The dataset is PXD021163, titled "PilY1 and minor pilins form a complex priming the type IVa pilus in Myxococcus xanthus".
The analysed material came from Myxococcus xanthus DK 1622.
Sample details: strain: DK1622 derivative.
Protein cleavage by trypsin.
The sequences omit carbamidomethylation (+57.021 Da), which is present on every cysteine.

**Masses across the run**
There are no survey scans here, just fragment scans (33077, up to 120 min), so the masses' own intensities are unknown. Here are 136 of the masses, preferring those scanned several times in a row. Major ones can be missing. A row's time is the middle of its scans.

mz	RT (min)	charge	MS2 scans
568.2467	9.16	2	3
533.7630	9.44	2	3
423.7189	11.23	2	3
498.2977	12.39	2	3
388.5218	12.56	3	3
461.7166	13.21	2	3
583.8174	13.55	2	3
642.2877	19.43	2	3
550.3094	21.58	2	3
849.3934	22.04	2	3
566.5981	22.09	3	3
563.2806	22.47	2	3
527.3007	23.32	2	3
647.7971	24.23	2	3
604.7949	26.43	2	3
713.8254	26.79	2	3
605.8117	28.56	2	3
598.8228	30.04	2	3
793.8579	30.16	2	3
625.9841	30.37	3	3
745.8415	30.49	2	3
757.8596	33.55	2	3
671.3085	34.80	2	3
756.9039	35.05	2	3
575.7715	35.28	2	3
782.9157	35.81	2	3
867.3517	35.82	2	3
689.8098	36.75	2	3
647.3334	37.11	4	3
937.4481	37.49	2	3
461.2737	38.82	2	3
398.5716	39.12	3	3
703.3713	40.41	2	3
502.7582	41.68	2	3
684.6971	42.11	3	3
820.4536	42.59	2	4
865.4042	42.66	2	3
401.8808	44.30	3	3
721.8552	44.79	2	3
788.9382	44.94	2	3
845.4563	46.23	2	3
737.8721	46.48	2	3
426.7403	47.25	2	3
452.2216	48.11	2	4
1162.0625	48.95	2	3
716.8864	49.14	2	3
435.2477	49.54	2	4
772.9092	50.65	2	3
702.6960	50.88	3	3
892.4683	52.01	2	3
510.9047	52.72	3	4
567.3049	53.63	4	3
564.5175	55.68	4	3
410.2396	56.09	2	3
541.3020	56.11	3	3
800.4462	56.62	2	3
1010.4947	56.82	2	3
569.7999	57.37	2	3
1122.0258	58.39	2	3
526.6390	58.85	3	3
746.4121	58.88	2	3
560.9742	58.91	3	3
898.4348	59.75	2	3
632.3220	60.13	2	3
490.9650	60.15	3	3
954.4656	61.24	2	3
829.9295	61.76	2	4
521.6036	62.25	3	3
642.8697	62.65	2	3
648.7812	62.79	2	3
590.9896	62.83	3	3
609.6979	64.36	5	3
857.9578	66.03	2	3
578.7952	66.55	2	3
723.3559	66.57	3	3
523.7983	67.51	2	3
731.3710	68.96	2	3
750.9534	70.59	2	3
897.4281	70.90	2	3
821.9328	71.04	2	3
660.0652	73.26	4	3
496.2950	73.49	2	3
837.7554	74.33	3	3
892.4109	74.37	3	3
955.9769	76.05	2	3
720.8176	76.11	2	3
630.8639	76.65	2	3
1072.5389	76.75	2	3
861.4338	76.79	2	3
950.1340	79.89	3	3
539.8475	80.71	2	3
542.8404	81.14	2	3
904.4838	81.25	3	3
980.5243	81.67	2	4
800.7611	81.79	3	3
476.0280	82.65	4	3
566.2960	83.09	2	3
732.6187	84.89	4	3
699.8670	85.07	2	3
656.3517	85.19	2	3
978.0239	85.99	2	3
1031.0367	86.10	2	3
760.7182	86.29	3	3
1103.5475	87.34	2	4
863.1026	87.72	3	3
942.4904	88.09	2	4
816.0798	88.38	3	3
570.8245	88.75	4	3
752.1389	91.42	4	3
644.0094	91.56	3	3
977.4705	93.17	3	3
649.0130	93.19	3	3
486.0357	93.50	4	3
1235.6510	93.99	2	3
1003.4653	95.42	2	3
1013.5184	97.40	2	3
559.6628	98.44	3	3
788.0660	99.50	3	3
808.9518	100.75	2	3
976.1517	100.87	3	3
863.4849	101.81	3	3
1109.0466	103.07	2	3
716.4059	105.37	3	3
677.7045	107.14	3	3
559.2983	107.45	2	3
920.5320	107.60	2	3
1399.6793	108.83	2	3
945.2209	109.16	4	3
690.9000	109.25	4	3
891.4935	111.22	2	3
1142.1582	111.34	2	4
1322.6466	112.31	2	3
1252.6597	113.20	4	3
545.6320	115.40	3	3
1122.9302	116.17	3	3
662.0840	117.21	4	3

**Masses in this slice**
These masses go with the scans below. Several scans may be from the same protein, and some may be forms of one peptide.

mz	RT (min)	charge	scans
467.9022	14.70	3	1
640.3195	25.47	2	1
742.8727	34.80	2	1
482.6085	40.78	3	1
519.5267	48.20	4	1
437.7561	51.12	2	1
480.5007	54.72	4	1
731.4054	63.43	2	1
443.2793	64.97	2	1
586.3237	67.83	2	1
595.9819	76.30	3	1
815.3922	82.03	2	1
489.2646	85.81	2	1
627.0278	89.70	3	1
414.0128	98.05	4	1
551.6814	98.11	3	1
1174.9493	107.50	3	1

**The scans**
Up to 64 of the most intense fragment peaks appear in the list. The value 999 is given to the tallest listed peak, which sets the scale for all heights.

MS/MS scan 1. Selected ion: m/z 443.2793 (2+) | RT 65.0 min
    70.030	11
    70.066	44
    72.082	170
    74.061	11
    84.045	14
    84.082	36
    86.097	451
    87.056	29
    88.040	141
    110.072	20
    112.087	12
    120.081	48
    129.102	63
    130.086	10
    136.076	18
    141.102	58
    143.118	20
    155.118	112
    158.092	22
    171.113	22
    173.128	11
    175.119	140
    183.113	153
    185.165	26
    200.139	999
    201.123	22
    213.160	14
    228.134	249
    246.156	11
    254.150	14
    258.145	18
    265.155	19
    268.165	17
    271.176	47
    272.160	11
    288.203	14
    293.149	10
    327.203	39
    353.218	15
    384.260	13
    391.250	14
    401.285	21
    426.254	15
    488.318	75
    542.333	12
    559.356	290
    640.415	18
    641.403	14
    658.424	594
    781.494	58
Putative peptide: NIVASLLR
Conf.: secure, 99%
Ion assignments:
    70.030	11 [n/a]
    70.066	44 [n/a]
    72.082	170 [Imm-V]
    74.061	11 [n/a]
    84.045	14 [n/a]
    84.082	36 [n/a]
    86.097	451 [Imm-L/I]
    87.056	29 [a_1]
    88.040	141 [n/a]
    110.072	20 [n/a]
    112.087	12 [Imm-R-NH3]
    120.081	48 [n/a]
    129.102	63 [n/a]
    130.086	10 [n/a]
    136.076	18 [n/a]
    141.102	58 [n/a]
    143.118	20 [internal-VA-CO]
    155.118	112 [n/a]
    158.092	22 [y_1-NH3]
    171.113	22 [internal-VA]
    173.128	11 [internal-SL-CO]
    175.119	140 [y_1]
    183.113	153 [internal-SL-H2O]
    185.165	26 [internal-IV-CO]
    200.139	999 [a_2]
    201.123	22 [internal-SL]
    213.160	14 [internal-IV]
    228.134	249 [b_2]
    246.156	11 [n/a]
    254.150	14 [internal-ASL-H2O]
    258.145	18 [internal-VAS]
    265.155	19 [n/a]
    268.165	17 [n/a]
    271.176	47 [y_2-NH3]
    272.160	11 [internal-ASL]
    288.203	14 [y_2]
    293.149	10 [n/a]
    327.203	39 [b_3]
    353.218	15 [n/a]
    384.260	13 [y_3-NH3]
    391.250	14 [n/a]
    401.285	21 [y_3]
    426.254	15 [n/a]
    488.318	75 [y_4]
    542.333	12 [y_5-NH3]
    559.356	290 [y_5]
    640.415	18 [y_6-H2O]
    641.403	14 [y_6-NH3]
    658.424	594 [y_6]
    781.494	58 [n/a]

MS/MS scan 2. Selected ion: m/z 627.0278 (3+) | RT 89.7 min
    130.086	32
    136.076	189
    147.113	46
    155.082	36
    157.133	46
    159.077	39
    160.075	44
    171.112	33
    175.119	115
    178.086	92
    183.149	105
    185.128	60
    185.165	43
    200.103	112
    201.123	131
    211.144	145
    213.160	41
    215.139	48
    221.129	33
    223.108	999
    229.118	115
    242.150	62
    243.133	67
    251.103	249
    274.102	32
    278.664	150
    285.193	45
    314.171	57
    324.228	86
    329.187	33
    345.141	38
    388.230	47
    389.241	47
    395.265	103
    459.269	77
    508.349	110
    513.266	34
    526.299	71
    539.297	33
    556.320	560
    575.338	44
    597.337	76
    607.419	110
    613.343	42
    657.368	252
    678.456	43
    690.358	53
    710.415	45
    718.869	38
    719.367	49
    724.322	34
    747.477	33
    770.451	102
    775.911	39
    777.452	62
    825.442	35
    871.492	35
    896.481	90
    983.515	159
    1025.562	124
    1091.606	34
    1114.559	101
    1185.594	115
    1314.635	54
Putative peptide: PLLALVASADGTLTPAAAAR
Conf.: secure, 99%
Ion assignments:
    130.086	32 [n/a]
    136.076	189 [n/a]
    147.113	46 [n/a]
    155.082	36 [n/a]
    157.133	46 [n/a]
    159.077	39 [n/a]
    160.075	44 [n/a]
    171.112	33 [n/a]
    175.119	115 [y_1]
    178.086	92 [n/a]
    183.149	105 [a_2]
    185.128	60 [n/a]
    185.165	43 [n/a]
    200.103	112 [n/a]
    201.123	131 [n/a]
    211.144	145 [b_2]
    213.160	41 [n/a]
    215.139	48 [n/a]
    221.129	33 [n/a]
    223.108	999 [n/a]
    229.118	115 [n/a]
    242.150	62 [n/a]
    243.133	67 [n/a]
    251.103	249 [n/a]
    274.102	32 [internal-SAD]
    278.664	150 [y_6^2]
    285.193	45 [n/a]
    314.171	57 [n/a]
    324.228	86 [b_3]
    329.187	33 [y_7^2]
    345.141	38 [internal-ASAD]
    388.230	47 [y_4]
    389.241	47 [n/a]
    395.265	103 [b_4]
    459.269	77 [y_5]
    508.349	110 [b_5]
    513.266	34 [n/a]
    526.299	71 [n/a]
    539.297	33 [y_6-NH3]
    556.320	560 [y_6]
    575.338	44 [n/a]
    597.337	76 [n/a]
    607.419	110 [b_6]
    613.343	42 [n/a]
    657.368	252 [y_7]
    678.456	43 [b_7]
    690.358	53 [n/a]
    710.415	45 [n/a]
    718.869	38 [n/a]
    719.367	49 [n/a]
    724.322	34 [n/a]
    747.477	33 [b_8-H2O]
    770.451	102 [y_8]
    775.911	39 [n/a]
    777.452	62 [n/a]
    825.442	35 [n/a]
    871.492	35 [y_9]
    896.481	90 [n/a]
    983.515	159 [n/a]
    1025.562	124 [n/a]
    1091.606	34 [b_12-H2O]
    1114.559	101 [n/a]
    1185.594	115 [n/a]
    1314.635	54 [n/a]

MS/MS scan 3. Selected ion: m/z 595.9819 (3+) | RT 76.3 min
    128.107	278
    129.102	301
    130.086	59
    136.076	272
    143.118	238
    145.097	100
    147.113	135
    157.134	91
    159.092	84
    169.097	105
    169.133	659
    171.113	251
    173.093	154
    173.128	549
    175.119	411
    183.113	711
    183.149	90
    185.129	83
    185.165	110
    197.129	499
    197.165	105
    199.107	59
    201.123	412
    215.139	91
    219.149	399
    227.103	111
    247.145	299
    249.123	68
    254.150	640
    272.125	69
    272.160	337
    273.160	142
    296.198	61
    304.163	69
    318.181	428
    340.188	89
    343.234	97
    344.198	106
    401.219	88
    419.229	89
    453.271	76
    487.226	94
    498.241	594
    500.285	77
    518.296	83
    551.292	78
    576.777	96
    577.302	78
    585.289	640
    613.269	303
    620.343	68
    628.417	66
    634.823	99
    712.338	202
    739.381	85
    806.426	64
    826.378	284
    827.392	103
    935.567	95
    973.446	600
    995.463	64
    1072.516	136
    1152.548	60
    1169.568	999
Putative peptide: VTAVFVPVFNVDGHER
Conf.: secure, 99%
Ion assignments:
    128.107	278 [n/a]
    129.102	301 [n/a]
    130.086	59 [n/a]
    136.076	272 [n/a]
    143.118	238 [internal-AV-CO]
    145.097	100 [internal-TA-CO]
    147.113	135 [n/a]
    157.134	91 [n/a]
    159.092	84 [n/a]
    169.097	105 [n/a]
    169.133	659 [internal-VP-CO]
    171.113	251 [internal-AV]
    173.093	154 [internal-TA]
    173.128	549 [a_2]
    175.119	411 [y_1]
    183.113	711 [b_2-H2O]
    183.149	90 [n/a]
    185.129	83 [n/a]
    185.165	110 [n/a]
    197.129	499 [internal-VP]
    197.165	105 [n/a]
    199.107	59 [n/a]
    201.123	412 [b_2]
    215.139	91 [n/a]
    219.149	399 [internal-VF-CO]
    227.103	111 [n/a]
    247.145	299 [internal-VF]
    249.123	68 [n/a]
    254.150	640 [b_3-H2O]
    272.125	69 [internal-VDG]
    272.160	337 [b_3]
    273.160	142 [n/a]
    296.198	61 [internal-VPV]
    304.163	69 [y_2]
    318.181	428 [internal-AVF]
    340.188	89 [n/a]
    343.234	97 [n/a]
    344.198	106 [internal-FVP]
    401.219	88 [n/a]
    419.229	89 [internal-TAVF]
    453.271	76 [n/a]
    487.226	94 [y_8^2]
    498.241	594 [y_4]
    500.285	77 [b_5-H2O]
    518.296	83 [b_5]
    551.292	78 [n/a]
    576.777	96 [y_10-NH3^2]
    577.302	78 [n/a]
    585.289	640 [y_10^2]
    613.269	303 [y_5]
    620.343	68 [n/a]
    628.417	66 [n/a]
    634.823	99 [y_11^2]
    712.338	202 [y_6]
    739.381	85 [n/a]
    806.426	64 [n/a]
    826.378	284 [y_7]
    827.392	103 [n/a]
    935.567	95 [n/a]
    973.446	600 [y_8]
    995.463	64 [n/a]
    1072.516	136 [y_9]
    1152.548	60 [y_10-NH3]
    1169.568	999 [y_10]

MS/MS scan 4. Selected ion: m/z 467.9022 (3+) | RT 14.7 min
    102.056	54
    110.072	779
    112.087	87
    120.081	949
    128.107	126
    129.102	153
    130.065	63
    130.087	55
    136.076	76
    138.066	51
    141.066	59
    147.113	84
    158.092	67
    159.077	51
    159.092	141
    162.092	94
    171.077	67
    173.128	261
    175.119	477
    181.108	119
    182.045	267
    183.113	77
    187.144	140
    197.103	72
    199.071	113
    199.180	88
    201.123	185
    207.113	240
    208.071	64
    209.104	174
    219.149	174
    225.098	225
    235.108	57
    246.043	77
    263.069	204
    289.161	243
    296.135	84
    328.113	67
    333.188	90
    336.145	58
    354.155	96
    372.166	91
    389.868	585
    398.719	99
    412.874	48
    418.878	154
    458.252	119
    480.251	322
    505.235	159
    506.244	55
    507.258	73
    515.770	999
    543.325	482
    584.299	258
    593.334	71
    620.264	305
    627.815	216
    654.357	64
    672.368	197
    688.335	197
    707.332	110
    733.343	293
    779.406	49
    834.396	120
Putative peptide: FSHAYWAAHRR
Conf.: secure, 99%
Ion assignments:
    102.056	54 [n/a]
    110.072	779 [Imm-H]
    112.087	87 [Imm-R-NH3]
    120.081	949 [Imm-F]
    128.107	126 [n/a]
    129.102	153 [n/a]
    130.065	63 [n/a]
    130.087	55 [n/a]
    136.076	76 [Imm-Y]
    138.066	51 [n/a]
    141.066	59 [n/a]
    147.113	84 [n/a]
    158.092	67 [y_1-NH3]
    159.077	51 [n/a]
    159.092	141 [Imm-W]
    162.092	94 [n/a]
    171.077	67 [n/a]
    173.128	261 [n/a]
    175.119	477 [y_1]
    181.108	119 [internal-HA-CO]
    182.045	267 [n/a]
    183.113	77 [n/a]
    187.144	140 [n/a]
    197.103	72 [internal-SH-CO]
    199.071	113 [n/a]
    199.180	88 [n/a]
    201.123	185 [n/a]
    207.113	240 [a_2]
    208.071	64 [n/a]
    209.104	174 [internal-HA]
    219.149	174 [n/a]
    225.098	225 [internal-SH]
    235.108	57 [b_2]
    246.043	77 [n/a]
    263.069	204 [n/a]
    289.161	243 [n/a]
    296.135	84 [internal-SHA]
    328.113	67 [n/a]
    333.188	90 [n/a]
    336.145	58 [n/a]
    354.155	96 [b_3-H2O]
    372.166	91 [b_3]
    389.868	585 [y_9^3]
    398.719	99 [y_6^2]
    412.874	48 [n/a]
    418.878	154 [y_10^3]
    458.252	119 [n/a]
    480.251	322 [y_7^2]
    505.235	159 [n/a]
    506.244	55 [n/a]
    507.258	73 [y_8-NH3^2]
    515.770	999 [y_8^2]
    543.325	482 [n/a]
    584.299	258 [y_9^2]
    593.334	71 [n/a]
    620.264	305 [n/a]
    627.815	216 [y_10^2]
    654.357	64 [n/a]
    672.368	197 [n/a]
    688.335	197 [n/a]
    707.332	110 [n/a]
    733.343	293 [n/a]
    779.406	49 [y_6-NH3]
    834.396	120 [n/a]

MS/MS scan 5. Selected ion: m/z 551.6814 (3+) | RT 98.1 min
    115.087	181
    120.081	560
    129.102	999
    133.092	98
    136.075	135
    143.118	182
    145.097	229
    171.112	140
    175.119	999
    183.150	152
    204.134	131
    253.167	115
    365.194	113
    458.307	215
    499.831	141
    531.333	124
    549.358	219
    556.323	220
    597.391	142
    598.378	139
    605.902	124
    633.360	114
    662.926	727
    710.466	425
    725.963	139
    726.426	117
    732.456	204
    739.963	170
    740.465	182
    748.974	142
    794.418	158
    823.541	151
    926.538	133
Putative peptide: ATRNIVASLLRLVAR
Conf.: secure, 99%
Ion assignments:
    115.087	181 [n/a]
    120.081	560 [n/a]
    129.102	999 [n/a]
    133.092	98 [n/a]
    136.075	135 [n/a]
    143.118	182 [internal-VA-CO]
    145.097	229 [a_2]
    171.112	140 [internal-VA]
    175.119	999 [y_1]
    183.150	152 [n/a]
    204.134	131 [n/a]
    253.167	115 [n/a]
    365.194	113 [n/a]
    458.307	215 [y_4]
    499.831	141 [y_9^2]
    531.333	124 [n/a]
    549.358	219 [y_10^2]
    556.323	220 [b_5]
    597.391	142 [y_5-NH3]
    598.378	139 [b_11^2]
    605.902	124 [y_11^2]
    633.360	114 [n/a]
    662.926	727 [y_12^2]
    710.466	425 [y_6-NH3]
    725.963	139 [n/a]
    726.426	117 [b_7]
    732.456	204 [y_13-NH3^2]
    739.963	170 [b_14^2]
    740.465	182 [b_14^2 M+1]
    748.974	142 [n/a]
    794.418	158 [n/a]
    823.541	151 [y_7-NH3]
    926.538	133 [b_9]

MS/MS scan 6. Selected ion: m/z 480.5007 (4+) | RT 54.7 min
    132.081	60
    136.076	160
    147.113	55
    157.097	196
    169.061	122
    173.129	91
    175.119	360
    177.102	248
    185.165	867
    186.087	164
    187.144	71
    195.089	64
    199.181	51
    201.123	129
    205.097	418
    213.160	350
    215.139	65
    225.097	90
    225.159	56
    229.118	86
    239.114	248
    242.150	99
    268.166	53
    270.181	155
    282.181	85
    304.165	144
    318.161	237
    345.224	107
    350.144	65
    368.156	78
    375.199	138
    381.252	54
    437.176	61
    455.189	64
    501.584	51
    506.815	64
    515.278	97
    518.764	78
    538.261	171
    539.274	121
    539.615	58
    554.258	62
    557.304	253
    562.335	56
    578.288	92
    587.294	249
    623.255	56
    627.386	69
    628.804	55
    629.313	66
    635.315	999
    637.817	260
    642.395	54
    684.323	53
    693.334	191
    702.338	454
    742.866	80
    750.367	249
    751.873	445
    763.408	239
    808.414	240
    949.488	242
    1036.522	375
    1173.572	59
Putative peptide: FGVLVETHSWKPYAER
Conf.: secure, 99%
Ion assignments:
    132.081	60 [n/a]
    136.076	160 [Imm-Y]
    147.113	55 [n/a]
    157.097	196 [internal-GV]
    169.061	122 [n/a]
    173.129	91 [n/a]
    175.119	360 [y_1]
    177.102	248 [a_2]
    185.165	867 [internal-VL-CO]
    186.087	164 [n/a]
    187.144	71 [n/a]
    195.089	64 [n/a]
    199.181	51 [n/a]
    201.123	129 [internal-VE-CO]
    205.097	418 [b_2]
    213.160	350 [internal-VL]
    215.139	65 [n/a]
    225.097	90 [internal-HS]
    225.159	56 [n/a]
    229.118	86 [internal-VE]
    239.114	248 [internal-TH]
    242.150	99 [n/a]
    268.166	53 [n/a]
    270.181	155 [internal-GVL]
    282.181	85 [n/a]
    304.165	144 [b_3]
    318.161	237 [y_5^2]
    345.224	107 [n/a]
    350.144	65 [internal-ETH-H2O]
    368.156	78 [internal-ETH]
    375.199	138 [y_3]
    381.252	54 [n/a]
    437.176	61 [n/a]
    455.189	64 [internal-ETHS]
    501.584	51 [y_12^3]
    506.815	64 [n/a]
    515.278	97 [n/a]
    518.764	78 [y_8^2]
    538.261	171 [y_4]
    539.274	121 [internal-HSWK]
    539.615	58 [n/a]
    554.258	62 [n/a]
    557.304	253 [n/a]
    562.335	56 [n/a]
    578.288	92 [y_9-H2O^2]
    587.294	249 [y_9^2]
    623.255	56 [n/a]
    627.386	69 [n/a]
    628.804	55 [n/a]
    629.313	66 [n/a]
    635.315	999 [y_5]
    637.817	260 [y_10^2]
    642.395	54 [n/a]
    684.323	53 [n/a]
    693.334	191 [y_11-H2O^2]
    702.338	454 [y_11^2]
    742.866	80 [y_12-H2O^2]
    750.367	249 [n/a]
    751.873	445 [y_12^2]
    763.408	239 [y_6]
    808.414	240 [b_14^2]
    949.488	242 [y_7]
    1036.522	375 [y_8]
    1173.572	59 [y_9]

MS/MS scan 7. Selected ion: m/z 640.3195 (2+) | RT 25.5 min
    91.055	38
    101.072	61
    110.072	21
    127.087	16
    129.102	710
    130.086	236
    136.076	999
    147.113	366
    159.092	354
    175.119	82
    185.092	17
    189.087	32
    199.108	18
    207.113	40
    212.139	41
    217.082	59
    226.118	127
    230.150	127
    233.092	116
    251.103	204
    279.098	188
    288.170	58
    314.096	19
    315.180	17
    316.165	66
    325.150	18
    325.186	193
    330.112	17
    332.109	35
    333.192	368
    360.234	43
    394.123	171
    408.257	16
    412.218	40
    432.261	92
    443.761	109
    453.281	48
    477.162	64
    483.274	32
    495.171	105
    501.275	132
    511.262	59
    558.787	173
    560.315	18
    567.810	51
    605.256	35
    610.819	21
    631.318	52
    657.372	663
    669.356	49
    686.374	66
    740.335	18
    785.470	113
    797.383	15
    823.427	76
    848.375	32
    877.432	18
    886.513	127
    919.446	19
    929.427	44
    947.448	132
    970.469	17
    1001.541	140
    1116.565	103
Putative peptide: YDDTKPQVWK
Conf.: secure, 99%
Ion assignments:
    91.055	38 [n/a]
    101.072	61 [Imm-Q]
    110.072	21 [n/a]
    127.087	16 [n/a]
    129.102	710 [y_1-H2O]
    130.086	236 [y_1-NH3]
    136.076	999 [Imm-Y]
    147.113	366 [y_1]
    159.092	354 [Imm-W]
    175.119	82 [n/a]
    185.092	17 [n/a]
    189.087	32 [internal-DT-CO]
    199.108	18 [n/a]
    207.113	40 [n/a]
    212.139	41 [internal-TK-H2O]
    217.082	59 [internal-DT]
    226.118	127 [internal-PQ]
    230.150	127 [internal-TK]
    233.092	116 [n/a]
    251.103	204 [a_2]
    279.098	188 [b_2]
    288.170	58 [n/a]
    314.096	19 [internal-DDT-H2O]
    315.180	17 [y_2-H2O]
    316.165	66 [y_2-NH3]
    325.150	18 [n/a]
    325.186	193 [internal-PQV]
    330.112	17 [n/a]
    332.109	35 [internal-DDT]
    333.192	368 [y_2]
    360.234	43 [n/a]
    394.123	171 [b_3]
    408.257	16 [n/a]
    412.218	40 [n/a]
    432.261	92 [y_3]
    443.761	109 [y_7^2]
    453.281	48 [internal-KPQV]
    477.162	64 [b_4-H2O]
    483.274	32 [n/a]
    495.171	105 [b_4]
    501.275	132 [y_8^2]
    511.262	59 [internal-PQVW]
    558.787	173 [y_9^2]
    560.315	18 [y_4]
    567.810	51 [n/a]
    605.256	35 [b_5-H2O]
    610.819	21 [n/a]
    631.318	52 [precursor-H2O^2]
    657.372	663 [y_5]
    669.356	49 [n/a]
    686.374	66 [n/a]
    740.335	18 [n/a]
    785.470	113 [y_6]
    797.383	15 [n/a]
    823.427	76 [n/a]
    848.375	32 [b_7]
    877.432	18 [n/a]
    886.513	127 [y_7]
    919.446	19 [a_8]
    929.427	44 [b_8-H2O]
    947.448	132 [b_8]
    970.469	17 [n/a]
    1001.541	140 [y_8]
    1116.565	103 [y_9]

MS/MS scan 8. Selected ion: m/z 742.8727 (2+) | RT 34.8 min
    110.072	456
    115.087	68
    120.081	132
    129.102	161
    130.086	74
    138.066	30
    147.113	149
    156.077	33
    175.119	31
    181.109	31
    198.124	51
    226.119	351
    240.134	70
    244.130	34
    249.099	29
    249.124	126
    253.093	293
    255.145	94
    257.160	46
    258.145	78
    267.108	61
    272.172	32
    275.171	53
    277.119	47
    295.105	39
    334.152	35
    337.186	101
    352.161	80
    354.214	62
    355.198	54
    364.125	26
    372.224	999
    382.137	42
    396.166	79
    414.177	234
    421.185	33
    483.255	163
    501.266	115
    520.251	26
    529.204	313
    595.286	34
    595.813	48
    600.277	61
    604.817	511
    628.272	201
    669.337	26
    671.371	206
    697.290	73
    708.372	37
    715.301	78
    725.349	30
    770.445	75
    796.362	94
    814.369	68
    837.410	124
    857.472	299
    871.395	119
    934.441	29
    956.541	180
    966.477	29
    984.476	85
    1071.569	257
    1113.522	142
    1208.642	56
Putative peptide: FEHDVSVGIEPQK
Conf.: secure, 99%
Ion assignments:
    110.072	456 [Imm-H]
    115.087	68 [n/a]
    120.081	132 [Imm-F]
    129.102	161 [y_1-H2O]
    130.086	74 [y_1-NH3]
    138.066	30 [n/a]
    147.113	149 [y_1]
    156.077	33 [n/a]
    175.119	31 [n/a]
    181.109	31 [n/a]
    198.124	51 [internal-PQ-CO]
    226.119	351 [internal-PQ]
    240.134	70 [n/a]
    244.130	34 [internal-SVG]
    249.099	29 [internal-EH-H2O]
    249.124	126 [a_2]
    253.093	293 [internal-HD]
    255.145	94 [n/a]
    257.160	46 [y_2-H2O]
    258.145	78 [y_2-NH3]
    267.108	61 [internal-EH]
    272.172	32 [n/a]
    275.171	53 [y_2]
    277.119	47 [b_2]
    295.105	39 [n/a]
    334.152	35 [n/a]
    337.186	101 [n/a]
    352.161	80 [internal-HDV]
    354.214	62 [y_3-H2O]
    355.198	54 [y_3-NH3]
    364.125	26 [internal-EHD-H2O]
    372.224	999 [y_3]
    382.137	42 [internal-EHD]
    396.166	79 [b_3-H2O]
    414.177	234 [b_3]
    421.185	33 [n/a]
    483.255	163 [y_4-H2O]
    501.266	115 [y_4]
    520.251	26 [n/a]
    529.204	313 [b_4]
    595.286	34 [n/a]
    595.813	48 [y_11-H2O^2]
    600.277	61 [a_5]
    604.817	511 [y_11^2]
    628.272	201 [b_5]
    669.337	26 [y_12^2]
    671.371	206 [y_6]
    697.290	73 [b_6-H2O]
    708.372	37 [n/a]
    715.301	78 [b_6]
    725.349	30 [n/a]
    770.445	75 [y_7]
    796.362	94 [b_7-H2O]
    814.369	68 [b_7]
    837.410	124 [n/a]
    857.472	299 [y_8]
    871.395	119 [b_8]
    934.441	29 [n/a]
    956.541	180 [y_9]
    966.477	29 [b_9-H2O]
    984.476	85 [b_9]
    1071.569	257 [y_10]
    1113.522	142 [b_10]
    1208.642	56 [n/a]

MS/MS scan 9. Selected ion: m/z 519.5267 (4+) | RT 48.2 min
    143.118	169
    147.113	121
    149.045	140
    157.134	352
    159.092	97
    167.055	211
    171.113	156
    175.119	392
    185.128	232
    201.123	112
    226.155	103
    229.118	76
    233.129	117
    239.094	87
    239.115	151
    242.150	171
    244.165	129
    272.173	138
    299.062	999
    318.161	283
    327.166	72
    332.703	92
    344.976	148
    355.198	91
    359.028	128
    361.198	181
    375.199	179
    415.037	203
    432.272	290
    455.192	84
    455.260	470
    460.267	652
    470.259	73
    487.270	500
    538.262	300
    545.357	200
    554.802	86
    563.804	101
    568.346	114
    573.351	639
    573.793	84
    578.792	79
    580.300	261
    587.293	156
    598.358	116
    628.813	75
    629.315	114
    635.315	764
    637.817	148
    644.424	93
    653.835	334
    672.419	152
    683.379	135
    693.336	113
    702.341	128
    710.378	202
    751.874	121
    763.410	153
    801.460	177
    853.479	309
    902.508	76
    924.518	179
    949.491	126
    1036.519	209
Relative to scan 6, this peptide measures about 156.10 Da heavier. Shared peaks include that scan's y_5^2, y_6, y_7, y_8, y_9^2, y_10^2, y_11^2 and y_12^2. Moved by the same mass: that scan's b_2 to 361.198 (b_3 here), b_3 to 460.267 (b_4 here).
Putative peptide: RFGVLVETHSWKPYAER
Conf.: secure, 99%
Ion assignments:
    143.118	169 [n/a]
    147.113	121 [n/a]
    149.045	140 [n/a]
    157.134	352 [n/a]
    159.092	97 [Imm-W]
    167.055	211 [n/a]
    171.113	156 [n/a]
    175.119	392 [y_1]
    185.128	232 [n/a]
    201.123	112 [internal-VE-CO]
    226.155	103 [internal-KP]
    229.118	76 [internal-VE]
    233.129	117 [n/a]
    239.094	87 [n/a]
    239.115	151 [internal-TH]
    242.150	171 [n/a]
    244.165	129 [n/a]
    272.173	138 [n/a]
    299.062	999 [n/a]
    318.161	283 [y_5^2]
    327.166	72 [n/a]
    332.703	92 [n/a]
    344.976	148 [n/a]
    355.198	91 [n/a]
    359.028	128 [n/a]
    361.198	181 [b_3]
    375.199	179 [y_3]
    415.037	203 [n/a]
    432.272	290 [a_4]
    455.192	84 [n/a]
    455.260	470 [n/a]
    460.267	652 [b_4]
    470.259	73 [n/a]
    487.270	500 [n/a]
    538.262	300 [y_4]
    545.357	200 [a_5]
    554.802	86 [b_10-H2O^2]
    563.804	101 [b_10^2]
    568.346	114 [n/a]
    573.351	639 [b_5]
    573.793	84 [n/a]
    578.792	79 [n/a]
    580.300	261 [n/a]
    587.293	156 [y_9^2]
    598.358	116 [n/a]
    628.813	75 [y_10-H2O^2]
    629.315	114 [y_10-H2O^2 M+1]
    635.315	764 [y_5]
    637.817	148 [y_10^2]
    644.424	93 [a_6]
    653.835	334 [n/a]
    672.419	152 [b_6]
    683.379	135 [n/a]
    693.336	113 [y_11-H2O^2]
    702.341	128 [y_11^2]
    710.378	202 [n/a]
    751.874	121 [y_12^2]
    763.410	153 [y_6]
    801.460	177 [b_7]
    853.479	309 [n/a]
    902.508	76 [b_8]
    924.518	179 [n/a]
    949.491	126 [y_7]
    1036.519	209 [y_8]

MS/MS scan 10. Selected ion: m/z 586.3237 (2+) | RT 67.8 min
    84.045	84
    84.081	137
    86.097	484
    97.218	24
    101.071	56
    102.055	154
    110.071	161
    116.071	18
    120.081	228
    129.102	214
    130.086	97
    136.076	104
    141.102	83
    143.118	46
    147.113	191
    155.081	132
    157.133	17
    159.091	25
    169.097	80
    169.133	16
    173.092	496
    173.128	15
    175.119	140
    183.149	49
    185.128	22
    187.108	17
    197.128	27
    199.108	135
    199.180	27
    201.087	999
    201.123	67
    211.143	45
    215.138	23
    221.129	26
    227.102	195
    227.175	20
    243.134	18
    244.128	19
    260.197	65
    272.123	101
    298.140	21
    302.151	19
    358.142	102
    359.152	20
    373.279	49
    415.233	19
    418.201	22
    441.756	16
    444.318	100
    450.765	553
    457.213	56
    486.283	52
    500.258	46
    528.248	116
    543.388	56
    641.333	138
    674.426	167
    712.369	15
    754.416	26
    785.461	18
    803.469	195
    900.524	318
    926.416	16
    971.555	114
Putative peptide: AEAPEMVALLK
Conf.: secure, 99%
Ion assignments:
    84.045	84 [Imm-E-H2O]
    84.081	137 [Imm-K-NH3]
    86.097	484 [Imm-L/I]
    97.218	24 [n/a]
    101.071	56 [n/a]
    102.055	154 [Imm-E]
    110.071	161 [n/a]
    116.071	18 [n/a]
    120.081	228 [n/a]
    129.102	214 [y_1-H2O]
    130.086	97 [y_1-NH3]
    136.076	104 [n/a]
    141.102	83 [internal-AP-CO]
    143.118	46 [n/a]
    147.113	191 [y_1]
    155.081	132 [n/a]
    157.133	17 [internal-AL-CO]
    159.091	25 [n/a]
    169.097	80 [internal-AP]
    169.133	16 [n/a]
    173.092	496 [a_2]
    173.128	15 [n/a]
    175.119	140 [n/a]
    183.149	49 [n/a]
    185.128	22 [internal-AL]
    187.108	17 [n/a]
    197.128	27 [n/a]
    199.108	135 [internal-PE-CO]
    199.180	27 [internal-LL-CO]
    201.087	999 [b_2]
    201.123	67 [n/a]
    211.143	45 [n/a]
    215.138	23 [n/a]
    221.129	26 [n/a]
    227.102	195 [internal-PE]
    227.175	20 [internal-LL]
    243.134	18 [n/a]
    244.128	19 [a_3]
    260.197	65 [y_2]
    272.123	101 [b_3]
    298.140	21 [internal-EAP]
    302.151	19 [internal-MVA]
    358.142	102 [internal-PEM]
    359.152	20 [n/a]
    373.279	49 [y_3]
    415.233	19 [n/a]
    418.201	22 [n/a]
    441.756	16 [y_8-H2O^2]
    444.318	100 [y_4]
    450.765	553 [y_8^2]
    457.213	56 [internal-PEMV]
    486.283	52 [y_9^2]
    500.258	46 [n/a]
    528.248	116 [internal-PEMVA]
    543.388	56 [y_5]
    641.333	138 [internal-PEMVAL]
    674.426	167 [y_6]
    712.369	15 [n/a]
    754.416	26 [n/a]
    785.461	18 [y_7-H2O]
    803.469	195 [y_7]
    900.524	318 [y_8]
    926.416	16 [n/a]
    971.555	114 [y_9]

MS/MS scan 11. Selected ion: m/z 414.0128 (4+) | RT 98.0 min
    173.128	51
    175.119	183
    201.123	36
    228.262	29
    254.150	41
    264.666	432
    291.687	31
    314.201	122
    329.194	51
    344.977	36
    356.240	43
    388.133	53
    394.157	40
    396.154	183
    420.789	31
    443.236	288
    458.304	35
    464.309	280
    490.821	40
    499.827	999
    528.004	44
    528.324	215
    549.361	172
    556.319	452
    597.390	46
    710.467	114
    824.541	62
Same neutral mass as scan 5, at another charge and at about the same time. Recurring here: that scan's b_5, y_1, y_4, y_9^2 and y_10^2.
Putative peptide: ATRNIVASLLRLVAR
Conf.: secure, 99%
Ion assignments:
    173.128	51 [internal-SL-CO]
    175.119	183 [y_1]
    201.123	36 [internal-SL]
    228.262	29 [n/a]
    254.150	41 [n/a]
    264.666	432 [n/a]
    291.687	31 [n/a]
    314.201	122 [n/a]
    329.194	51 [b_3]
    344.977	36 [n/a]
    356.240	43 [n/a]
    388.133	53 [n/a]
    394.157	40 [n/a]
    396.154	183 [n/a]
    420.789	31 [y_7^2]
    443.236	288 [b_4]
    458.304	35 [y_4]
    464.309	280 [y_8^2]
    490.821	40 [y_9-H2O^2]
    499.827	999 [y_9^2]
    528.004	44 [y_14^3]
    528.324	215 [a_5]
    549.361	172 [y_10^2]
    556.319	452 [b_5]
    597.390	46 [n/a]
    710.467	114 [y_6-NH3]
    824.541	62 [n/a]

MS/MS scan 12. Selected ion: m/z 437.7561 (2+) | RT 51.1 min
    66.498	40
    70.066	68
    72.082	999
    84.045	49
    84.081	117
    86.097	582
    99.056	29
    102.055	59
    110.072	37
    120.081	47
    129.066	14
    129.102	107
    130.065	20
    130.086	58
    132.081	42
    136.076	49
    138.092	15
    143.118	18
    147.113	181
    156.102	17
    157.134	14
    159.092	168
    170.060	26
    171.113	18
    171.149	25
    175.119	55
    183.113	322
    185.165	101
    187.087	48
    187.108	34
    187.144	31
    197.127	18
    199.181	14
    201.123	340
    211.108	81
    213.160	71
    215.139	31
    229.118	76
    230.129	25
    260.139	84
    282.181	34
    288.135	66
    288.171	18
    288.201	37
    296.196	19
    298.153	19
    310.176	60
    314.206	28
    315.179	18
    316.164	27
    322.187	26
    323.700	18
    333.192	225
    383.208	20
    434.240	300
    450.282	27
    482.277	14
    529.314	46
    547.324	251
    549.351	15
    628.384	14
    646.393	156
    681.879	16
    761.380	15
Putative peptide: EVVLTWK
Conf.: secure, 99%
Ion assignments:
    66.498	40 [n/a]
    70.066	68 [n/a]
    72.082	999 [Imm-V]
    84.045	49 [Imm-E-H2O]
    84.081	117 [Imm-K-NH3]
    86.097	582 [Imm-L/I]
    99.056	29 [n/a]
    102.055	59 [a_1]
    110.072	37 [n/a]
    120.081	47 [n/a]
    129.066	14 [n/a]
    129.102	107 [y_1-H2O]
    130.065	20 [n/a]
    130.086	58 [y_1-NH3]
    132.081	42 [n/a]
    136.076	49 [n/a]
    138.092	15 [n/a]
    143.118	18 [n/a]
    147.113	181 [y_1]
    156.102	17 [n/a]
    157.134	14 [n/a]
    159.092	168 [Imm-W]
    170.060	26 [n/a]
    171.113	18 [n/a]
    171.149	25 [n/a]
    175.119	55 [n/a]
    183.113	322 [n/a]
    185.165	101 [internal-VL-CO]
    187.087	48 [n/a]
    187.108	34 [n/a]
    187.144	31 [internal-LT-CO]
    197.127	18 [internal-LT-H2O]
    199.181	14 [n/a]
    201.123	340 [a_2]
    211.108	81 [b_2-H2O]
    213.160	71 [internal-VL]
    215.139	31 [internal-LT]
    229.118	76 [b_2]
    230.129	25 [n/a]
    260.139	84 [internal-TW-CO]
    282.181	34 [n/a]
    288.135	66 [internal-TW]
    288.171	18 [n/a]
    288.201	37 [n/a]
    296.196	19 [internal-VLT-H2O]
    298.153	19 [n/a]
    310.176	60 [b_3-H2O]
    314.206	28 [internal-VLT]
    315.179	18 [y_2-H2O]
    316.164	27 [y_2-NH3]
    322.187	26 [n/a]
    323.700	18 [y_5^2]
    333.192	225 [y_2]
    383.208	20 [n/a]
    434.240	300 [y_3]
    450.282	27 [n/a]
    482.277	14 [n/a]
    529.314	46 [y_4-H2O]
    547.324	251 [y_4]
    549.351	15 [n/a]
    628.384	14 [y_5-H2O]
    646.393	156 [y_5]
    681.879	16 [n/a]
    761.380	15 [n/a]

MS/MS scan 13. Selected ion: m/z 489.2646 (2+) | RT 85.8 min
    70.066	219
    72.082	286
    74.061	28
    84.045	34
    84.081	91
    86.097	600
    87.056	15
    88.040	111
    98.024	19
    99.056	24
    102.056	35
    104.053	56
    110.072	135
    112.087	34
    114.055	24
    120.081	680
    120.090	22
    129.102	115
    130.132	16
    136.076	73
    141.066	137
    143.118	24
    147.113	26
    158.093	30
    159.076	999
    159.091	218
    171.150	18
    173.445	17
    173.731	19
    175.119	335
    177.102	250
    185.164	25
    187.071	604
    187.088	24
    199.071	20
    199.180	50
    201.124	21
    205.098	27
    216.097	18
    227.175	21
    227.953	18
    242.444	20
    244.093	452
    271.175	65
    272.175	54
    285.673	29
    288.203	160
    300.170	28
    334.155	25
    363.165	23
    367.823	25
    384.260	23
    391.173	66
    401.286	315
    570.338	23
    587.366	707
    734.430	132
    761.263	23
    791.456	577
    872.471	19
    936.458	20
Putative peptide: DAGFWLLR
Conf.: secure, 99%
Ion assignments:
    70.066	219 [n/a]
    72.082	286 [n/a]
    74.061	28 [n/a]
    84.045	34 [n/a]
    84.081	91 [n/a]
    86.097	600 [Imm-L/I]
    87.056	15 [n/a]
    88.040	111 [a_1]
    98.024	19 [n/a]
    99.056	24 [n/a]
    102.056	35 [n/a]
    104.053	56 [n/a]
    110.072	135 [n/a]
    112.087	34 [Imm-R-NH3]
    114.055	24 [n/a]
    120.081	680 [Imm-F]
    120.090	22 [n/a]
    129.102	115 [n/a]
    130.132	16 [n/a]
    136.076	73 [n/a]
    141.066	137 [n/a]
    143.118	24 [n/a]
    147.113	26 [n/a]
    158.093	30 [y_1-NH3]
    159.076	999 [a_2]
    159.091	218 [Imm-W]
    171.150	18 [n/a]
    173.445	17 [n/a]
    173.731	19 [n/a]
    175.119	335 [y_1]
    177.102	250 [internal-GF-CO]
    185.164	25 [n/a]
    187.071	604 [b_2]
    187.088	24 [n/a]
    199.071	20 [n/a]
    199.180	50 [internal-LL-CO]
    201.124	21 [n/a]
    205.098	27 [internal-GF]
    216.097	18 [a_3]
    227.175	21 [internal-LL]
    227.953	18 [n/a]
    242.444	20 [n/a]
    244.093	452 [b_3]
    271.175	65 [y_2-NH3]
    272.175	54 [internal-WL-CO]
    285.673	29 [y_4-NH3^2]
    288.203	160 [y_2]
    300.170	28 [internal-WL]
    334.155	25 [internal-FW]
    363.165	23 [n/a]
    367.823	25 [n/a]
    384.260	23 [y_3-NH3]
    391.173	66 [internal-GFW]
    401.286	315 [y_3]
    570.338	23 [y_4-NH3]
    587.366	707 [y_4]
    734.430	132 [y_5]
    761.263	23 [n/a]
    791.456	577 [y_6]
    872.471	19 [n/a]
    936.458	20 [n/a]

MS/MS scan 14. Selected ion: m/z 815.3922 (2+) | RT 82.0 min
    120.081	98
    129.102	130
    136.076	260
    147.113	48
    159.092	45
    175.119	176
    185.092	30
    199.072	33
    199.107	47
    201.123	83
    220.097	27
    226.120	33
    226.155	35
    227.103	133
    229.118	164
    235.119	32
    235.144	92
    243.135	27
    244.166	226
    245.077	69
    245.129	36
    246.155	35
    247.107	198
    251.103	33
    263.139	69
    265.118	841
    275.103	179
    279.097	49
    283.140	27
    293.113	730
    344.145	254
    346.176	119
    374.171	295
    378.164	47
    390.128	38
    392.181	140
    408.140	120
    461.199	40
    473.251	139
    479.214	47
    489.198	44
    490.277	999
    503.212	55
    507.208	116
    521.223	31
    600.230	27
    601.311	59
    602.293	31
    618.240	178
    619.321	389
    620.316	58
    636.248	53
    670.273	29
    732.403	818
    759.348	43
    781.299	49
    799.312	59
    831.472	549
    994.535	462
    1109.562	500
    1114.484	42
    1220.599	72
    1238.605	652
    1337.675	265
Putative peptide: EYVEDYVLEPFAR
Conf.: secure, 99%
Ion assignments:
    120.081	98 [Imm-F]
    129.102	130 [n/a]
    136.076	260 [Imm-Y]
    147.113	48 [n/a]
    159.092	45 [n/a]
    175.119	176 [y_1]
    185.092	30 [n/a]
    199.072	33 [n/a]
    199.107	47 [internal-EP-CO]
    201.123	83 [internal-VE-CO]
    220.097	27 [n/a]
    226.120	33 [n/a]
    226.155	35 [n/a]
    227.103	133 [internal-EP]
    229.118	164 [internal-VE]
    235.119	32 [n/a]
    235.144	92 [internal-YV-CO]
    243.135	27 [internal-LE]
    244.166	226 [n/a]
    245.077	69 [internal-ED]
    245.129	36 [internal-PF]
    246.155	35 [y_2]
    247.107	198 [n/a]
    251.103	33 [internal-DY-CO]
    263.139	69 [internal-YV]
    265.118	841 [a_2]
    275.103	179 [b_2-H2O]
    279.097	49 [internal-DY]
    283.140	27 [n/a]
    293.113	730 [b_2]
    344.145	254 [internal-VED]
    346.176	119 [n/a]
    374.171	295 [b_3-H2O]
    378.164	47 [internal-DYV]
    390.128	38 [internal-EDY-H2O]
    392.181	140 [b_3]
    408.140	120 [internal-EDY]
    461.199	40 [n/a]
    473.251	139 [y_4-NH3]
    479.214	47 [n/a]
    489.198	44 [n/a]
    490.277	999 [y_4]
    503.212	55 [b_4-H2O]
    507.208	116 [internal-YVED]
    521.223	31 [b_4]
    600.230	27 [n/a]
    601.311	59 [y_5-H2O]
    602.293	31 [y_5-NH3]
    618.240	178 [b_5-H2O]
    619.321	389 [y_5]
    620.316	58 [n/a]
    636.248	53 [b_5]
    670.273	29 [n/a]
    732.403	818 [y_6]
    759.348	43 [n/a]
    781.299	49 [b_6-H2O]
    799.312	59 [b_6]
    831.472	549 [y_7]
    994.535	462 [y_8]
    1109.562	500 [y_9]
    1114.484	42 [n/a]
    1220.599	72 [y_10-H2O]
    1238.605	652 [y_10]
    1337.675	265 [y_11]

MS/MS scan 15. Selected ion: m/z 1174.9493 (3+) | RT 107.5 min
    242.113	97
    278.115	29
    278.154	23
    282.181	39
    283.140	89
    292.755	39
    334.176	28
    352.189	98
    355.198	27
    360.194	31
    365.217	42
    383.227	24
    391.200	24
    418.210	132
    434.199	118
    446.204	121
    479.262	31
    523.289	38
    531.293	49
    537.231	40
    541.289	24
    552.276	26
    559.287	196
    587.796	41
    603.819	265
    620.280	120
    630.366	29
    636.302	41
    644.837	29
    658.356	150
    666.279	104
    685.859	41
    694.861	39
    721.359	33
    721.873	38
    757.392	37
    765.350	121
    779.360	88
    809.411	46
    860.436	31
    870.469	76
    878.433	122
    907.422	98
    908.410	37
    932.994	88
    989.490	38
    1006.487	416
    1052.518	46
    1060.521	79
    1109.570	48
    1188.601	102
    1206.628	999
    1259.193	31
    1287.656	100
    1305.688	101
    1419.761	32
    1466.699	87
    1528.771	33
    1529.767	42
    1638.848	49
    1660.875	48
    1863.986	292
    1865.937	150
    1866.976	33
Putative peptide: VPYFEEIQPALTASLPAGGYLVPPAHATWVEAK
Conf.: probable, 85%
Ion assignments:
    242.113	97 [n/a]
    278.115	29 [internal-GGY]
    278.154	23 [n/a]
    282.181	39 [internal-PAL]
    283.140	89 [internal-PAGG]
    292.755	39 [n/a]
    334.176	28 [internal-GYL]
    352.189	98 [n/a]
    355.198	27 [n/a]
    360.194	31 [b_3]
    365.217	42 [internal-VPPA]
    383.227	24 [internal-PALT]
    391.200	24 [internal-GGYL]
    418.210	132 [n/a]
    434.199	118 [n/a]
    446.204	121 [internal-PAGGY]
    479.262	31 [n/a]
    523.289	38 [n/a]
    531.293	49 [n/a]
    537.231	40 [internal-PYFE]
    541.289	24 [n/a]
    552.276	26 [n/a]
    559.287	196 [internal-PAGGYL]
    587.796	41 [n/a]
    603.819	265 [y_11^2]
    620.280	120 [n/a]
    630.366	29 [n/a]
    636.302	41 [b_5]
    644.837	29 [y_12-NH3^2]
    658.356	150 [n/a]
    666.279	104 [internal-PYFEE]
    685.859	41 [n/a]
    694.861	39 [n/a]
    721.359	33 [n/a]
    721.873	38 [n/a]
    757.392	37 [n/a]
    765.350	121 [b_6]
    779.360	88 [internal-PYFEEI]
    809.411	46 [n/a]
    860.436	31 [n/a]
    870.469	76 [n/a]
    878.433	122 [b_7]
    907.422	98 [n/a]
    908.410	37 [n/a]
    932.994	88 [n/a]
    989.490	38 [n/a]
    1006.487	416 [b_8]
    1052.518	46 [n/a]
    1060.521	79 [n/a]
    1109.570	48 [y_10]
    1188.601	102 [y_11-H2O]
    1206.628	999 [y_11]
    1259.193	31 [y_25^2]
    1287.656	100 [b_11]
    1305.688	101 [y_12]
    1419.761	32 [n/a]
    1466.699	87 [n/a]
    1528.771	33 [b_14-H2O]
    1529.767	42 [b_14-NH3]
    1638.848	49 [y_15]
    1660.875	48 [n/a]
    1863.986	292 [y_18]
    1865.937	150 [n/a]
    1866.976	33 [b_18-H2O]

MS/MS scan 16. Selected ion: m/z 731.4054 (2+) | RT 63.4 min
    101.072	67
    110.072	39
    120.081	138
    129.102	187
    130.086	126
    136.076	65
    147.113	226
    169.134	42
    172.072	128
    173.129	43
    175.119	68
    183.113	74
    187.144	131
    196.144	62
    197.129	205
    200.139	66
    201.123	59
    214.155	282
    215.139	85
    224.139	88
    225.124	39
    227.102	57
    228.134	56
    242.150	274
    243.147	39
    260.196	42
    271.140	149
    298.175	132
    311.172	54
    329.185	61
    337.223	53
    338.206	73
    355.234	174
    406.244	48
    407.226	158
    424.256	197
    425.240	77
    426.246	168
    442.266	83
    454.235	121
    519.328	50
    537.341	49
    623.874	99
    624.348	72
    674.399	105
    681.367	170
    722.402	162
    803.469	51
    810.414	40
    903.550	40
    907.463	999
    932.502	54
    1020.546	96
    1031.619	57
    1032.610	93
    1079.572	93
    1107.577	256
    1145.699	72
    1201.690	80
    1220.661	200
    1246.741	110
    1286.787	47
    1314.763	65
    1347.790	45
Putative peptide: QLLSLPEGPTPPGR
Conf.: secure, 99%
Ion assignments:
    101.072	67 [a_1]
    110.072	39 [n/a]
    120.081	138 [n/a]
    129.102	187 [n/a]
    130.086	126 [n/a]
    136.076	65 [n/a]
    147.113	226 [n/a]
    169.134	42 [n/a]
    172.072	128 [n/a]
    173.129	43 [internal-LS-CO]
    175.119	68 [y_1]
    183.113	74 [internal-LS-H2O]
    187.144	131 [n/a]
    196.144	62 [n/a]
    197.129	205 [n/a]
    200.139	66 [n/a]
    201.123	59 [internal-LS]
    214.155	282 [a_2]
    215.139	85 [n/a]
    224.139	88 [b_2-H2O]
    225.124	39 [b_2-NH3]
    227.102	57 [internal-PE]
    228.134	56 [n/a]
    242.150	274 [b_2]
    243.147	39 [n/a]
    260.196	42 [n/a]
    271.140	149 [n/a]
    298.175	132 [internal-SLP]
    311.172	54 [n/a]
    329.185	61 [n/a]
    337.223	53 [b_3-H2O]
    338.206	73 [b_3-NH3]
    355.234	174 [b_3]
    406.244	48 [n/a]
    407.226	158 [n/a]
    424.256	197 [b_4-H2O]
    425.240	77 [b_4-NH3]
    426.246	168 [y_4]
    442.266	83 [b_4]
    454.235	121 [y_9^2]
    519.328	50 [n/a]
    537.341	49 [b_5-H2O]
    623.874	99 [n/a]
    624.348	72 [y_6]
    674.399	105 [n/a]
    681.367	170 [y_7]
    722.402	162 [precursor-H2O^2]
    803.469	51 [n/a]
    810.414	40 [y_8]
    903.550	40 [n/a]
    907.463	999 [y_9]
    932.502	54 [n/a]
    1020.546	96 [y_10]
    1031.619	57 [n/a]
    1032.610	93 [n/a]
    1079.572	93 [n/a]
    1107.577	256 [y_11]
    1145.699	72 [n/a]
    1201.690	80 [n/a]
    1220.661	200 [y_12]
    1246.741	110 [n/a]
    1286.787	47 [n/a]
    1314.763	65 [n/a]
    1347.790	45 [n/a]

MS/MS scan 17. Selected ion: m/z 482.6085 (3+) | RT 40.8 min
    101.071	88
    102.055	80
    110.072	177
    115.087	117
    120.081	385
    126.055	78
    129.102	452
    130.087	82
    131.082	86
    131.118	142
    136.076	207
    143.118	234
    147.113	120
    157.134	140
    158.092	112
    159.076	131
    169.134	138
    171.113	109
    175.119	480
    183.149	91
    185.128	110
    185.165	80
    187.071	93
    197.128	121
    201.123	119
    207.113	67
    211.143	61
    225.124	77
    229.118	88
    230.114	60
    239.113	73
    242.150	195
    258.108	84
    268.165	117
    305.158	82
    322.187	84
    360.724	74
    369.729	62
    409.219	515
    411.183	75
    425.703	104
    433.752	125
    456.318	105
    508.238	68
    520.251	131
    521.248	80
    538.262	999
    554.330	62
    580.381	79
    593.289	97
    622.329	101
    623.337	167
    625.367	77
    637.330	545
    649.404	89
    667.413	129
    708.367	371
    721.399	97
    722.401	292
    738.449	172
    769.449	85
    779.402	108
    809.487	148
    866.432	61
Putative peptide: LAKPVASAAVESFR
Conf.: secure, 99%
Ion assignments:
    101.071	88 [n/a]
    102.055	80 [Imm-E]
    110.072	177 [n/a]
    115.087	117 [n/a]
    120.081	385 [Imm-F]
    126.055	78 [n/a]
    129.102	452 [n/a]
    130.087	82 [n/a]
    131.082	86 [internal-AS-CO]
    131.118	142 [n/a]
    136.076	207 [n/a]
    143.118	234 [internal-VA-CO]
    147.113	120 [n/a]
    157.134	140 [a_2]
    158.092	112 [y_1-NH3]
    159.076	131 [internal-AS]
    169.134	138 [n/a]
    171.113	109 [internal-VA]
    175.119	480 [y_1]
    183.149	91 [n/a]
    185.128	110 [b_2]
    185.165	80 [n/a]
    187.071	93 [n/a]
    197.128	121 [b_4-NH3^2]
    201.123	119 [internal-VE-CO]
    207.113	67 [n/a]
    211.143	61 [n/a]
    225.124	77 [n/a]
    229.118	88 [internal-VE]
    230.114	60 [internal-ASA]
    239.113	73 [n/a]
    242.150	195 [internal-AAV]
    258.108	84 [n/a]
    268.165	117 [internal-PVA]
    305.158	82 [y_2-NH3]
    322.187	84 [y_2]
    360.724	74 [b_8-H2O^2]
    369.729	62 [b_8^2]
    409.219	515 [y_3]
    411.183	75 [n/a]
    425.703	104 [n/a]
    433.752	125 [n/a]
    456.318	105 [n/a]
    508.238	68 [n/a]
    520.251	131 [y_4-H2O]
    521.248	80 [n/a]
    538.262	999 [y_4]
    554.330	62 [n/a]
    580.381	79 [b_6]
    593.289	97 [n/a]
    622.329	101 [n/a]
    623.337	167 [n/a]
    625.367	77 [n/a]
    637.330	545 [y_5]
    649.404	89 [b_7-H2O]
    667.413	129 [b_7]
    708.367	371 [y_6]
    721.399	97 [n/a]
    722.401	292 [n/a]
    738.449	172 [b_8]
    769.449	85 [n/a]
    779.402	108 [y_7]
    809.487	148 [b_9]
    866.432	61 [y_8]

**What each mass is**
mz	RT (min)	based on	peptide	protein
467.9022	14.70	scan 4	FSHAYWAAHRR	Peptidase, M14 family (Q1DDP8)
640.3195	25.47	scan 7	YDDTKPQVWK	Peptidase, M14 family (Q1DDP8)
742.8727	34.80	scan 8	FEHDVSVGIEPQK	Peptidase, M14 family (Q1DDP8)
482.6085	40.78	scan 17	LAKPVASAAVESFR	Peptidase, M14 family (Q1DDP8)
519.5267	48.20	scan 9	RFGVLVETHSWKPYAER	Peptidase, M14 family (Q1DDP8)
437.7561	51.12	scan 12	EVVLTWK	Peptidase, M14 family (Q1DDP8)
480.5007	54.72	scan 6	FGVLVETHSWKPYAER	Peptidase, M14 family (Q1DDP8)
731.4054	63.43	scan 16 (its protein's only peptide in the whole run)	QLLSLPEGPTPPGR	difC (rests on one peptide)
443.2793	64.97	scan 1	NIVASLLR	Peptidase, M14 family (Q1DDP8)
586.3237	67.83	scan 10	AEAPEMVALLK	Peptidase, M14 family (Q1DDP8)
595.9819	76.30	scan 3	VTAVFVPVFNVDGHER	Peptidase, M14 family (Q1DDP8)
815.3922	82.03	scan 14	EYVEDYVLEPFAR	Peptidase, M14 family (Q1DDP8)
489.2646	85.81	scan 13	DAGFWLLR	Peptidase, M14 family (Q1DDP8)
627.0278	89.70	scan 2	PLLALVASADGTLTPAAAAR	Peptidase, M14 family (Q1DDP8)
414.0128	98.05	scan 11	ATRNIVASLLRLVAR	Peptidase, M14 family (Q1DDP8)
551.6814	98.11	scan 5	ATRNIVASLLRLVAR	Peptidase, M14 family (Q1DDP8)
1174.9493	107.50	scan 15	VPYFEEIQPALTASLPAGGYLVPPAHATWVEAK	Peptidase, M14 family (Q1DDP8)

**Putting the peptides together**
- Scans 1, 2, 3, 4, 5, 6, 7, 8, 9, 10, 11, 12, 13, 14, 15 and 17: 15 peptides of Peptidase, M14 family (MXAN_0964, Q1DDP8). These scans cover residues 64-83, 104-111, 126-141, 174-184, 205-217, 271-297, 300-314, 337-343, 373-415, 426-439 and 512-524 of its 591 residues.